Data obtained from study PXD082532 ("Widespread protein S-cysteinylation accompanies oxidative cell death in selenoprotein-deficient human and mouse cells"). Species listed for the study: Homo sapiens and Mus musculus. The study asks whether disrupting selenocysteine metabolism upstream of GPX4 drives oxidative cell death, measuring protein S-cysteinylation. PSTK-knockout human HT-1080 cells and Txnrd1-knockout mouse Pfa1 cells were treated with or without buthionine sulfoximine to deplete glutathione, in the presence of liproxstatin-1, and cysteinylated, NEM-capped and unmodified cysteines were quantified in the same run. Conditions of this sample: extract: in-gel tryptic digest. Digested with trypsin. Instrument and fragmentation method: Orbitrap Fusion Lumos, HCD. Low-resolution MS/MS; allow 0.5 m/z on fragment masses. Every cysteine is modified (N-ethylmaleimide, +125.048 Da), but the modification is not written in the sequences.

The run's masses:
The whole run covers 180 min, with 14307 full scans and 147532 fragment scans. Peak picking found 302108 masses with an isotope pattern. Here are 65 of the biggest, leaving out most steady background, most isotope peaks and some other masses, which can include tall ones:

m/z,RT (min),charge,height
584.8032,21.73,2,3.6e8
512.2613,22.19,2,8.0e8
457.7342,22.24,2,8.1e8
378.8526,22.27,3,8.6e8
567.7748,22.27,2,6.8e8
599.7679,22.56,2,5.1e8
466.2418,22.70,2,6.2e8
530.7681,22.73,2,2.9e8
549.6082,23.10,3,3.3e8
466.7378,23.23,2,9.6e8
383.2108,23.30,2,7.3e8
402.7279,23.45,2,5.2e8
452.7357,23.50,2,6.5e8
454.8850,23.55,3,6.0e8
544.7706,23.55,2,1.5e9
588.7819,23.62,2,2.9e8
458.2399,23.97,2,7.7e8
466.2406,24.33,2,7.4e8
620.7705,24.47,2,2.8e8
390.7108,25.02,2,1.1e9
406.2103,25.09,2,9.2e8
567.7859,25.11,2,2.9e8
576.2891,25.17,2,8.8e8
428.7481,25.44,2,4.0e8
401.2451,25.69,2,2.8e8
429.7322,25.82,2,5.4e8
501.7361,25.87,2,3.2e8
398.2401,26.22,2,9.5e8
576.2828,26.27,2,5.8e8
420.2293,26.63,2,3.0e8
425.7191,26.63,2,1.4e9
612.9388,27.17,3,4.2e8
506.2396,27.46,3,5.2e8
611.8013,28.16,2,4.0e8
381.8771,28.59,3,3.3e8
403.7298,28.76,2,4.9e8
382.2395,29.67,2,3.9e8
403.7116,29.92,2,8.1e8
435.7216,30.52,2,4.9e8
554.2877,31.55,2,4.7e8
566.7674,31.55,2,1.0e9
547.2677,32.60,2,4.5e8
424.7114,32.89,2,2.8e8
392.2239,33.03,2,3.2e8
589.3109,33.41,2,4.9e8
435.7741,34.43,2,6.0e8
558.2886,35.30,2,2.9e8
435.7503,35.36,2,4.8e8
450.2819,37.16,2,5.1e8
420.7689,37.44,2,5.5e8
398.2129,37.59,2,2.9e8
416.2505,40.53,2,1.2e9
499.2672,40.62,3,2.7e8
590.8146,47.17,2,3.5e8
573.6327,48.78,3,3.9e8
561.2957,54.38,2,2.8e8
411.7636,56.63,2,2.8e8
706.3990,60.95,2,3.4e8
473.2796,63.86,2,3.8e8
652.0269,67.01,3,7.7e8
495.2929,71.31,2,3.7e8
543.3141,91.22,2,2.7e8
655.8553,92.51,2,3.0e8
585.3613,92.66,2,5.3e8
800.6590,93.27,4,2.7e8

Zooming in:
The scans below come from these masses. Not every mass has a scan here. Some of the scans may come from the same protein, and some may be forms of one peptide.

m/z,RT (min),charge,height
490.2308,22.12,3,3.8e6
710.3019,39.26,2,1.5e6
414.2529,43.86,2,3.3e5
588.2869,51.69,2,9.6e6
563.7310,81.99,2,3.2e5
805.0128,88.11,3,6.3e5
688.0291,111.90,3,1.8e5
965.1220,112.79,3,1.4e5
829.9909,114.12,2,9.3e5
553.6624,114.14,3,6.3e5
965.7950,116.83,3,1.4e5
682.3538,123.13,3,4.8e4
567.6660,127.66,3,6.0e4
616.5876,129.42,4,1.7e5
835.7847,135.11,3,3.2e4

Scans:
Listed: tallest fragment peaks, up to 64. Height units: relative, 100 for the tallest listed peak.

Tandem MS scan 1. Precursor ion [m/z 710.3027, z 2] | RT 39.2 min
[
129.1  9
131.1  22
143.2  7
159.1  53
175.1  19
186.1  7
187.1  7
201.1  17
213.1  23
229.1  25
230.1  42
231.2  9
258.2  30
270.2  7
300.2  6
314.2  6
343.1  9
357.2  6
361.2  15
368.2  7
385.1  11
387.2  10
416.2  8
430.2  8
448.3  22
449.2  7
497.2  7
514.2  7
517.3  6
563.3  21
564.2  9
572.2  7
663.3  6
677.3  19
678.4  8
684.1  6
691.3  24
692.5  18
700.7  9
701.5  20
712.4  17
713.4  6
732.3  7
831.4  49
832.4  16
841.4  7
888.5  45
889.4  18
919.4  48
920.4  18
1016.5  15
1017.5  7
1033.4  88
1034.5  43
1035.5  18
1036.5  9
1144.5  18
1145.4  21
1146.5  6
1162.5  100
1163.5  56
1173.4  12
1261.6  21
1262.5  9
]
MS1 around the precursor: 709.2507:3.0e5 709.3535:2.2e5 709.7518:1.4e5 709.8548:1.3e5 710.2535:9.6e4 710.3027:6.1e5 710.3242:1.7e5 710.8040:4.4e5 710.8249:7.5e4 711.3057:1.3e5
Peptide matches:
* SAVENCQDSWR: 99%
Source protein: 6-phosphogluconate dehydrogenase, decarboxylating (PGD, P52209, Homo sapiens)
Identified fragments:
y8: 1162.5
y7: 1033.4
y8 13C: 1163.5
y6: 919.4
y7 13C: 1034.5
a3: 230.1
b3: 258.2
y5: 691.3
y3: 448.3
a2: 131.1
y8-NH3: 1145.4
y9: 1261.6
y4: 563.3
precursor-H2O²⁺: 701.5
y1: 175.1
y8-H2O: 1144.5
y6 13C: 920.4
b6-NH3: 712.4
y7-NH3: 1016.5
y2: 361.2
b4: 387.2
y9 13C: 1262.5
y4 13C: 564.2
y2-H2O: 343.1
y3-H2O: 430.2
y7-NH3 13C: 1017.5
y3 13C: 449.2
y8-NH3 13C: 1146.5
y7²⁺: 517.3
b6-NH3 13C: 713.4

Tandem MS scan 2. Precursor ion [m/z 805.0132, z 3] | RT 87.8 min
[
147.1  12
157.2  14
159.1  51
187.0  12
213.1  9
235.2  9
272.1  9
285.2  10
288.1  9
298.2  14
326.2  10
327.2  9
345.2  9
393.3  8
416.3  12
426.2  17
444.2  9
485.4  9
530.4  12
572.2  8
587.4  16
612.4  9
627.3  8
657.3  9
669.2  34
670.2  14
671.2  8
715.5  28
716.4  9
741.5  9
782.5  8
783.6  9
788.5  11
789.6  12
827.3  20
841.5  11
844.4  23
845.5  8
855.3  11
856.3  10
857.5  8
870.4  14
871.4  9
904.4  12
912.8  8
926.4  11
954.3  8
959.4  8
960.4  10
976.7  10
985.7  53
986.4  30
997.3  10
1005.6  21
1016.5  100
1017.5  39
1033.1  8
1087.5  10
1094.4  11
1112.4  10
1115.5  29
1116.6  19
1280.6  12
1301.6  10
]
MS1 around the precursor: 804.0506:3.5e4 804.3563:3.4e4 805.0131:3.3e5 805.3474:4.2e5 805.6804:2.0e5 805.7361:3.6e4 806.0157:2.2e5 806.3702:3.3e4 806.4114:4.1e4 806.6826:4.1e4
Peptide matches:
* VGTGEPCCDWVGDEGAGHFVK: 99%
Source protein: 6-phosphogluconate dehydrogenase, decarboxylating (PGD, P52209, Homo sapiens)
Identified fragments:
y10: 1016.5
y16²⁺: 985.7
imm W: 159.1
y10 13C: 1017.5
y11: 1115.5
y7: 715.5
y8: 844.4
y11 13C: 1116.6
b5-H2O: 426.2
y5: 587.4
b2: 157.2
y1: 147.1
y4: 530.4
b9-H2O: 1094.4
b9: 1112.4
b8: 997.3
y12: 1301.6
y7 13C: 716.4
b5: 444.2
y8 13C: 845.5
y3: 393.3
y9: 959.4

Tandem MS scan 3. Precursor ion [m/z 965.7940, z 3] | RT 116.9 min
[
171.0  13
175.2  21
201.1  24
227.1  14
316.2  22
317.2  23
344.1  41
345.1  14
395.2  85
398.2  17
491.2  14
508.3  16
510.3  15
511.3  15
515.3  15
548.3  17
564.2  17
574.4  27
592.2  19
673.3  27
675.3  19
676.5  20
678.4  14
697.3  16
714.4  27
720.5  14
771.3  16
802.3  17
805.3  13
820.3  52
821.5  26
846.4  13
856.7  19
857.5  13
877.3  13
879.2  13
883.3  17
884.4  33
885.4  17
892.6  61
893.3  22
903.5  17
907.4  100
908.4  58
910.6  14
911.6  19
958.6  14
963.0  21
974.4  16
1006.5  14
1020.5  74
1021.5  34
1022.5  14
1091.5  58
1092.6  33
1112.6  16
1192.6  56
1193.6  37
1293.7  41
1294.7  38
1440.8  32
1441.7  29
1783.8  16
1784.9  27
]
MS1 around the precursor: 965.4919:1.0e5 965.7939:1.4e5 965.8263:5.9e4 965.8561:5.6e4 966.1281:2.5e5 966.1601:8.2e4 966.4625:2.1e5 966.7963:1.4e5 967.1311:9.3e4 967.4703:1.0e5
Peptide matches:
* AVSTGVQAGIPM(ox)PCFTTALSFYDGYR picked at isotope +2: 99%
Source protein: 6-phosphogluconate dehydrogenase, decarboxylating (PGD, P52209, Homo sapiens)
Identified fragments:
y7: 907.4
y3: 395.2
y8: 1020.5
y9: 1091.5
y7 13C: 908.4
y10: 1192.6
y6: 820.3
y11: 1293.7
y11 13C: 1294.7
y10 13C: 1193.6
y8 13C: 1021.5
y9 13C: 1092.6
b10: 884.4
y12: 1440.8
y12 13C: 1441.7
b8: 714.4
b17-H2O: 1784.9
y5: 673.3
y6 13C: 821.5
y1: 175.2
y14²⁺: 883.3
b10 13C: 885.4
b5-H2O: 398.2
y6-H2O: 802.3
b9: 771.3
y4: 510.3
b6: 515.3
b2: 171.0

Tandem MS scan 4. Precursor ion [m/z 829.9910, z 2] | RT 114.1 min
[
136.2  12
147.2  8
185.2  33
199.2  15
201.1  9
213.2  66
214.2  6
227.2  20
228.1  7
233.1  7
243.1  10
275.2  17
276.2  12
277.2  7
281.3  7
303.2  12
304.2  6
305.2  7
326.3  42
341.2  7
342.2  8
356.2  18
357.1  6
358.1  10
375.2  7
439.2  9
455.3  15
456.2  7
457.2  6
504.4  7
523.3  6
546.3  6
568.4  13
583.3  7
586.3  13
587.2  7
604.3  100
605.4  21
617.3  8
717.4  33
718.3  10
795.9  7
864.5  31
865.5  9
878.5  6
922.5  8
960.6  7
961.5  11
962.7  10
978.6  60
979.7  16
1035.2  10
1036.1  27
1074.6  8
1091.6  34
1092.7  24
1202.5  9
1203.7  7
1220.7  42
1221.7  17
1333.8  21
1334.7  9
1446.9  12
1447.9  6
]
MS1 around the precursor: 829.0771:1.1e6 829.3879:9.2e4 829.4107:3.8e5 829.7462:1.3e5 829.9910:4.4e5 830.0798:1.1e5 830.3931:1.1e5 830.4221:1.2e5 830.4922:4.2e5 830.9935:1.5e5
Peptide matches:
* LVLLELNFLPTTGTK: 99%
Source protein: 26S proteasome non-ATPase regulatory subunit 8 (PSMD8, P48556, Homo sapiens)
Identified fragments:
y6: 604.3
b2: 213.2
y9: 978.6
y11: 1220.7
b3: 326.3
y10: 1091.6
y7: 717.4
a2: 185.2
y8: 864.5
y10 13C: 1092.7
y12: 1333.8
y6 13C: 605.4
y11 13C: 1221.7
y9 13C: 979.7
b5: 568.4
y6-H2O: 586.3
y13: 1446.9
y9-NH3: 961.5
y7 13C: 718.3
y8 13C: 865.5
y12 13C: 1334.7
b4: 439.2
y10-NH3: 1074.6
y1: 147.2
y9-H2O: 960.6
y3: 305.2
y10²⁺: 546.3
y13 13C: 1447.9

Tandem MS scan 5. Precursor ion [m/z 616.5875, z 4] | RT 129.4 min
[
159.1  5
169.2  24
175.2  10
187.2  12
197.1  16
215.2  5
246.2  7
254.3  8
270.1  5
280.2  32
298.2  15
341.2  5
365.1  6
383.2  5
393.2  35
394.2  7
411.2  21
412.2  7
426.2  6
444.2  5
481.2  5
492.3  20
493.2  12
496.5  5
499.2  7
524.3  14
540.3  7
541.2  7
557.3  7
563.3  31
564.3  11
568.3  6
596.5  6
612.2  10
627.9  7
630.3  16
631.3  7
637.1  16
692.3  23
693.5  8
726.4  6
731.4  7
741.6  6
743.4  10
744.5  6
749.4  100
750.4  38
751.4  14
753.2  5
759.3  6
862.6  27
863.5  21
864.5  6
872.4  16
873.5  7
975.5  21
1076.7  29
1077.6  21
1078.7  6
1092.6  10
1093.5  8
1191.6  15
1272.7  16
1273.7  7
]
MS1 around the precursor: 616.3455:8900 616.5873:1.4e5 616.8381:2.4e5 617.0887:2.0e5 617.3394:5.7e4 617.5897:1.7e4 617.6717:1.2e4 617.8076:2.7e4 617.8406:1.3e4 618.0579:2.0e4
Peptide matches:
* WTAISALEYGVPVTLIGEAVFAR: 99%
Source protein: 6-phosphogluconate dehydrogenase, decarboxylating (PGD, P52209, Homo sapiens)
Identified fragments:
y7: 749.4
y7 13C: 750.4
y3: 393.2
b5²⁺: 280.2
y5: 563.3
y10: 1076.7
y8: 862.6
y6: 692.3
y9: 975.5
y10 13C: 1077.6
y4: 492.3
y3²⁺: 197.1
b8: 872.4
b6: 630.3
y12²⁺: 637.1
y12: 1272.7
b11: 1191.6
y5 13C: 564.3
b7: 743.4
y1: 175.2
b10: 1092.6
y6 13C: 693.5
b10 13C: 1093.5
b8 13C: 873.5
y3 13C: 394.2
y7-H2O: 731.4
b6 13C: 631.3
y12 13C: 1273.7
y12-H2O²⁺: 627.9
y2: 246.2
b11²⁺: 596.5
b7 13C: 744.5
b3-H2O: 341.2
b2-H2O: 270.1

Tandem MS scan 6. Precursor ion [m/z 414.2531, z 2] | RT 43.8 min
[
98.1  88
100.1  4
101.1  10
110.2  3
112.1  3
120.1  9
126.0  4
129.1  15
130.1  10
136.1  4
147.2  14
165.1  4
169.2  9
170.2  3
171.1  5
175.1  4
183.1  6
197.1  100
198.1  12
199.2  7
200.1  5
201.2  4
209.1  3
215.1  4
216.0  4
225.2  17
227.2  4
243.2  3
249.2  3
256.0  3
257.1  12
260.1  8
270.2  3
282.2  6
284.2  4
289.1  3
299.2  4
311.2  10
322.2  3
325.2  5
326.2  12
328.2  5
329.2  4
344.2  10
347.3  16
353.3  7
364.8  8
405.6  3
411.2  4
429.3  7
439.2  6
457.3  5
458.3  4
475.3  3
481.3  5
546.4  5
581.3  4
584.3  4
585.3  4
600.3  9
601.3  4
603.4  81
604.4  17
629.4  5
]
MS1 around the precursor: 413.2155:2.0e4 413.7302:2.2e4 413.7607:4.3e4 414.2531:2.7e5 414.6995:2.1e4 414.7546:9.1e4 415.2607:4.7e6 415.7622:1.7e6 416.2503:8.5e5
Peptide matches:
* (+26)-VVGAQSLK: 85%
* something unlisted: 15%
Source protein: 6-phosphogluconate dehydrogenase, decarboxylating (PGD, P52209, Homo sapiens)
Identified fragments:
a2: 197.1
a1: 98.1
y6: 603.4
b2: 225.2
y6 13C: 604.4
y3: 347.3
y1-H2O: 129.1
y1: 147.2
y2: 260.1
b4: 353.3
b3: 282.2
y5: 546.4
b5: 481.3
y2-NH3: 243.2
y4: 475.3

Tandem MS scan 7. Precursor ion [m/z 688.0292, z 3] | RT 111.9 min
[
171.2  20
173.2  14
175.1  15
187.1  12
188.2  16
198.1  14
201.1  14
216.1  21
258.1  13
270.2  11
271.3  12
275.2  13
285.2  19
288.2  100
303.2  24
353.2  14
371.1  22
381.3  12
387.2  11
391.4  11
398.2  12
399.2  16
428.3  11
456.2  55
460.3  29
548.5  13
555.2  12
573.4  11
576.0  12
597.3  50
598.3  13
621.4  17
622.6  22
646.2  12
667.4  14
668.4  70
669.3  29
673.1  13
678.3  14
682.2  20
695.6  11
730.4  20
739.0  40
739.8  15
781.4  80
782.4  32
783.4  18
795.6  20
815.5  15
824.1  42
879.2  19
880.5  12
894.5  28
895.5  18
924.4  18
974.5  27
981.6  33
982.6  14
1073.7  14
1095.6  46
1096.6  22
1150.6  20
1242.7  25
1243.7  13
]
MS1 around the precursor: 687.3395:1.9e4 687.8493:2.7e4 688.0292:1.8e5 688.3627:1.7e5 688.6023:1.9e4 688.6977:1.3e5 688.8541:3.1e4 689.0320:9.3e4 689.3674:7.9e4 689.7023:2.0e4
Peptide matches:
* QSSLGLSFFNSILAHGDLR: 99%
Source protein: VPS35 endosomal protein-sorting factor-like (VPS35L, Q7Z3J2, Homo sapiens)
Identified fragments:
y2: 288.2
y7: 781.4
y6: 668.4
b5-NH3: 456.2
y5: 597.3
y10: 1095.6
y15²⁺: 824.1
y13²⁺: 739.0
y9: 981.6
y7 13C: 782.4
y6 13C: 669.3
y4: 460.3
y8: 894.5
y11: 1242.7
b3: 303.2
y10 13C: 1096.6
b2: 216.1
b11-H2O: 1150.6
precursor-H2O³⁺: 682.2
y14²⁺: 795.6
b3-H2O: 285.2
b17-H2O²⁺: 879.2
y8 13C: 895.5
a2: 188.2
b4-NH3: 399.2
y1: 175.1
y9 13C: 982.6
b2-H2O: 198.1
y10²⁺: 548.5
y5 13C: 598.3
a3: 275.2
y11 13C: 1243.7
b4-H2O: 398.2
y16²⁺: 880.5
b11-H2O²⁺: 576.0
y2-H2O: 270.2
y7²⁺: 391.4
y12²⁺: 695.6

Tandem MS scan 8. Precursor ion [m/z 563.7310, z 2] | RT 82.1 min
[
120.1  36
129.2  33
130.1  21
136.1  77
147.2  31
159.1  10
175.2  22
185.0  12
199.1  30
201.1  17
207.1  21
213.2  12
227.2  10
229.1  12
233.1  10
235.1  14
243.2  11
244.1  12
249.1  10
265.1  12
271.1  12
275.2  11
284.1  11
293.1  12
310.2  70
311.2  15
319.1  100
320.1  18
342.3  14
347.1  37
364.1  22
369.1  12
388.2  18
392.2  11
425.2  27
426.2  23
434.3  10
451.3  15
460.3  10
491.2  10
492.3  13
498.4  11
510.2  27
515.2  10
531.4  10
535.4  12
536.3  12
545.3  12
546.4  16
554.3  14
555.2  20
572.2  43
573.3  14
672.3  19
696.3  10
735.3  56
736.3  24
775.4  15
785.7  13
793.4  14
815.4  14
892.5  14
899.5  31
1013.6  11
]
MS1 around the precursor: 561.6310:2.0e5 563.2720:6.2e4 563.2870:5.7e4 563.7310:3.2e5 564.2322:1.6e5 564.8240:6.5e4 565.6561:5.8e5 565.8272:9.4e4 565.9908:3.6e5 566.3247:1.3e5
Peptide matches:
* CYYFDYK: 99%
Source protein: 26S proteasome non-ATPase regulatory subunit 8 (PSMD8, P48556, Homo sapiens)
Identified fragments:
imm Y: 136.1
y2: 310.2
y5: 735.3
y4: 572.2
imm F: 120.1
y1-H2O: 129.2
y1: 147.2
y3: 425.2
y5 13C: 736.3
a2: 364.1
b3: 555.2
a1: 201.1
y4 13C: 573.3
y4-H2O: 554.3
y2-NH3: 293.1
b2: 392.2

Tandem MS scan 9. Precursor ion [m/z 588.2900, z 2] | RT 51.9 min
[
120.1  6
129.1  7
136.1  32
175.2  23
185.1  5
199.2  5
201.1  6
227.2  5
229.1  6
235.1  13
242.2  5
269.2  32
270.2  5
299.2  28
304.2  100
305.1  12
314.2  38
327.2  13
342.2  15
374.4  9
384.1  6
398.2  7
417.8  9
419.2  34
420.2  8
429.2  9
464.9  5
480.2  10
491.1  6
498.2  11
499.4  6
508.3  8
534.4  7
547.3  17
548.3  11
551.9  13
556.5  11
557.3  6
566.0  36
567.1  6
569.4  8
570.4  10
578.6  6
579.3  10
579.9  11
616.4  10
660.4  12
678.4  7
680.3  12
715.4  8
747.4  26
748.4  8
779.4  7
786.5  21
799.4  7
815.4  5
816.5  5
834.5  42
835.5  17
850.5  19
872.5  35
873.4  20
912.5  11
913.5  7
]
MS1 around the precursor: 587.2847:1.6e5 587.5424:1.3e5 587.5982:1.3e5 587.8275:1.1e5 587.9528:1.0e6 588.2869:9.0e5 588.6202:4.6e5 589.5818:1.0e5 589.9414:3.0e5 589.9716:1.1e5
Peptide matches:
* CLSSLKDER: 99%
Source protein: 6-phosphogluconate dehydrogenase, decarboxylating (PGD, P52209, Homo sapiens)
Identified fragments:
y2: 304.2
y7: 834.5
a2: 314.2
b7: 872.5
y3: 419.2
y6: 747.4
y1: 175.2
b7 13C: 873.4
y4: 547.3
y7 13C: 835.5
b2: 342.2
y5: 660.4
b4-H2O: 498.2
precursor-H2O²⁺: 579.3
y7²⁺: 417.8
y6²⁺: 374.4
b3: 429.2
y3 13C: 420.2
y6 13C: 748.4
a1: 201.1
y7-H2O: 816.5

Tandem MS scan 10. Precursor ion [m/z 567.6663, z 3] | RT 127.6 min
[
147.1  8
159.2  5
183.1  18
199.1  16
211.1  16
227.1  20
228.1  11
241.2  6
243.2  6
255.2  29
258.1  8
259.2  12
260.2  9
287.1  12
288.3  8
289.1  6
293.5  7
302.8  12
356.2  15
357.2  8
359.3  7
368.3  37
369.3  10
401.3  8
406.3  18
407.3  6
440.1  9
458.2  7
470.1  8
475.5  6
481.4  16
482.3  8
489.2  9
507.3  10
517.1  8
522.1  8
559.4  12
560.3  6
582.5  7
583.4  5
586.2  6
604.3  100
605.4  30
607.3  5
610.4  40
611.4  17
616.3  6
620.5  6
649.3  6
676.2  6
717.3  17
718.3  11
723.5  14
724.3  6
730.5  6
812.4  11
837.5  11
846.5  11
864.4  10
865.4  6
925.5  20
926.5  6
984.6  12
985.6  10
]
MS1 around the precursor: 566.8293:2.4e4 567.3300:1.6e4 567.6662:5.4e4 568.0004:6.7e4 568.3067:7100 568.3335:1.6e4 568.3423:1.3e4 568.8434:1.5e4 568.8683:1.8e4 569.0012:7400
Against scan 4, the neutral mass is about 42.01 Da heavier. Recurring here: that scan's y1, y6, y7 and y8. Moved by the same mass: that scan's b2 to 255.2, b3 to 368.3, b4 to 481.4, b5 to 610.4.
Peptide matches:
* (ac)-LVLLELNFLPTTGTK: 90%
Source protein: 26S proteasome non-ATPase regulatory subunit 8 (PSMD8, P48556, Homo sapiens)
Identified fragments:
y6: 604.3
b5: 610.4
b3: 368.3
y6 13C: 605.4
b2: 255.2
a2: 227.1
y4: 406.3
y7: 717.3
b5 13C: 611.4
b4: 481.4
b6: 723.5
y6²⁺: 302.8
b8: 984.6
y8-H2O: 846.5
b7: 837.5
y7 13C: 718.3
y5: 507.3
y8: 864.4
b3 13C: 369.3
y5-H2O: 489.2
y1: 147.1
y7²⁺: 359.3
y4 13C: 407.3
b6 13C: 724.3
y8 13C: 865.4

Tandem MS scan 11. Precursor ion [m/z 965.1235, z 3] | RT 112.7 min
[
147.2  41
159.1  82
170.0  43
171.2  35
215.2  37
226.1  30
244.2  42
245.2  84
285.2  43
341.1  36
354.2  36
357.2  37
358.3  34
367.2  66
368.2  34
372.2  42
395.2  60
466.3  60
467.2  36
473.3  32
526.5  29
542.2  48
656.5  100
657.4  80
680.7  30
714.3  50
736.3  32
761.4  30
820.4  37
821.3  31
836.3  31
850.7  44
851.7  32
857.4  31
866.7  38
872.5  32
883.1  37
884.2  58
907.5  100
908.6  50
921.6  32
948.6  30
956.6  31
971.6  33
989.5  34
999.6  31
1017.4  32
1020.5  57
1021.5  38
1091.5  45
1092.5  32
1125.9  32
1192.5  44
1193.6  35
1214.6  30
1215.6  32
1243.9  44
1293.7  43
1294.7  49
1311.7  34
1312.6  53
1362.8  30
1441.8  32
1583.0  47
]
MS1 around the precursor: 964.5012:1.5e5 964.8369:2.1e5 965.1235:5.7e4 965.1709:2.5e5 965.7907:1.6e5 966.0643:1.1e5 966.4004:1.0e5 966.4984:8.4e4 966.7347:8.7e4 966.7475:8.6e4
Peptide matches:
* AVSTGVQAGIPM(ox)PCFTTALSFYDGYR: 98%
Source protein: 6-phosphogluconate dehydrogenase, decarboxylating (PGD, P52209, Homo sapiens)
Identified fragments:
y7: 907.5
y3: 395.2
y8: 1020.5
b8: 714.3
y7 13C: 908.6
y9: 1091.5
y10: 1192.5
y11: 1293.7
y8 13C: 1021.5
y6: 820.4
y10 13C: 1193.6
y19²⁺: 1125.9
y9 13C: 1092.5

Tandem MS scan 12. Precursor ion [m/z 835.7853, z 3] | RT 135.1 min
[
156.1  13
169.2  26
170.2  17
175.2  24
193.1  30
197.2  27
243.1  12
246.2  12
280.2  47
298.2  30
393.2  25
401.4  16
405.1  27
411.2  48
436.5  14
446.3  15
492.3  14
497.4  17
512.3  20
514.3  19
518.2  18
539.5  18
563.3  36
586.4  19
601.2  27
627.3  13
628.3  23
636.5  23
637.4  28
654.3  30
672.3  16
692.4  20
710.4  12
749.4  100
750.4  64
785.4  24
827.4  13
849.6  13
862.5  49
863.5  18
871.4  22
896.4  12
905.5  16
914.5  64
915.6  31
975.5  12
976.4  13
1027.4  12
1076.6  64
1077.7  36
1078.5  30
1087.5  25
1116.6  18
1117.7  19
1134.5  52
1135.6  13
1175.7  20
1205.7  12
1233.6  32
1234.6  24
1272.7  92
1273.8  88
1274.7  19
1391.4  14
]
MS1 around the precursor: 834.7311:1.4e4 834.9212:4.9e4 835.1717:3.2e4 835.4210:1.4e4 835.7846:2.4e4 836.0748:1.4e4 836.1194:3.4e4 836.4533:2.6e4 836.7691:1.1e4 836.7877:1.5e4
Relative to scan 5, this peptide measures about 42.01 Da heavier. Shared peaks include that scan's y4, y5, y6, y7, y8, y9, y10 and y12. Moved by the same mass: scan 5's b6 to 672.3, b7 to 785.4, b8 to 914.5, b10 to 1134.5, b11 to 1233.6.
Peptide matches:
* (ac)-WTAISALEYGVPVTLIGEAVFAR: 65%
* something unlisted: 35%
Source protein: 6-phosphogluconate dehydrogenase, decarboxylating (PGD, P52209, Homo sapiens), if the peptide is right
Identified fragments:
y7: 749.4
y12: 1272.7
y12 13C: 1273.8
b8: 914.5
y10: 1076.6
b10: 1134.5
y8: 862.5
y10 13C: 1077.7
y5: 563.3
b11: 1233.6
b8 13C: 915.6
b6-H2O: 654.3
y3²⁺: 197.2
b5: 601.2
y3: 393.2
y1: 175.2
b7: 785.4
b11 13C: 1234.6
y6: 692.4
y11: 1175.7
b4: 514.3
b10-H2O: 1116.6
y8 13C: 863.5
b6: 672.3
y4: 492.3
b10 13C: 1135.6
b8-H2O: 896.4
y9: 975.5
y2: 246.2

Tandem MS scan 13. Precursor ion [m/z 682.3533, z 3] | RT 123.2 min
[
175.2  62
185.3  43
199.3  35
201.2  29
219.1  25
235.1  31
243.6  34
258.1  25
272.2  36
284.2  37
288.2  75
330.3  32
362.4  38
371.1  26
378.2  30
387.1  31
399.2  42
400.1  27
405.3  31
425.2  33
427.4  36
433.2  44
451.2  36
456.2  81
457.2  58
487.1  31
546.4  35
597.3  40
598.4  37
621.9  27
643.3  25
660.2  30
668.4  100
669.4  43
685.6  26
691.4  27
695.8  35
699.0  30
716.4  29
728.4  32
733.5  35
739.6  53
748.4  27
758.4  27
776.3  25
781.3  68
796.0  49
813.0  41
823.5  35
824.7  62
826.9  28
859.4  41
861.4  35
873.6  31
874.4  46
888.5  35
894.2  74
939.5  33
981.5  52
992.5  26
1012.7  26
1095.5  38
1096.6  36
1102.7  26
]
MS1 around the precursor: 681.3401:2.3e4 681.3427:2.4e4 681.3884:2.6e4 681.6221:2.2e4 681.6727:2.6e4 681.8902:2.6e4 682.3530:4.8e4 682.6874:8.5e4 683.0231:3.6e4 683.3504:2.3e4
Compared with scan 7, the neutral mass is about 17.03 Da lighter. Recurring here: scan 7's y1, y2, y5, y6, y7, y9, y10 and y12²⁺.
Peptide matches:
* (pyro)-QSSLGLSFFNSILAHGDLR: 99%
Source protein: VPS35 endosomal protein-sorting factor-like (VPS35L, Q7Z3J2, Homo sapiens)
Identified fragments:
y6: 668.4
b5: 456.2
y2: 288.2
y7: 781.3
y1: 175.2
y9: 981.5
y6 13C: 669.4
b4: 399.2
y5: 597.3
y10: 1095.5
y12²⁺: 695.8
y11²⁺: 621.9
a4: 371.1
a3: 258.1

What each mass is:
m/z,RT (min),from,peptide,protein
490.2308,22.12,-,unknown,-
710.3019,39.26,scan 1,SAVENCQDSWR,PGD
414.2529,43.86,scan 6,(+26)-VVGAQSLK,PGD
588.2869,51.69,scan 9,CLSSLKDER,PGD
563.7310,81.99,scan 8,CYYFDYK,PSMD8
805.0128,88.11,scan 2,VGTGEPCCDWVGDEGAGHFVK,PGD
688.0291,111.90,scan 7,QSSLGLSFFNSILAHGDLR,VPS35L
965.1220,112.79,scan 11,AVSTGVQAGIPM(ox)PCFTTALSFYDGYR,PGD
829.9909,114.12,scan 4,LVLLELNFLPTTGTK,PSMD8
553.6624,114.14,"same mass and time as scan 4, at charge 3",LVLLELNFLPTTGTK,PSMD8
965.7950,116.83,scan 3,AVSTGVQAGIPM(ox)PCFTTALSFYDGYR picked at isotope +2,PGD
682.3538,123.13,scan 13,(pyro)-QSSLGLSFFNSILAHGDLR,VPS35L
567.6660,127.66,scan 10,(ac)-LVLLELNFLPTTGTK,PSMD8
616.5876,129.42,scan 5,WTAISALEYGVPVTLIGEAVFAR,PGD
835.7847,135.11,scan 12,(ac)-WTAISALEYGVPVTLIGEAVFAR (uncertain),"PGD, if the peptide is right"

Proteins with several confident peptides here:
- Scans 1, 2, 3, 5, 6, 9 and 11: 6 peptides of 6-phosphogluconate dehydrogenase, decarboxylating (PGD, P52209, Homo sapiens). These scans cover residues 52-59, 164-184, 266-297, 397-407 and 409-434 of its 483 residues. Scan 12 may belong here too.
- Scans 4, 8 and 10: 2 peptides of 26S proteasome non-ATPase regulatory subunit 8 (PSMD8, P48556, Homo sapiens). These scans cover residues 121-135 and 173-179 of its 350 residues.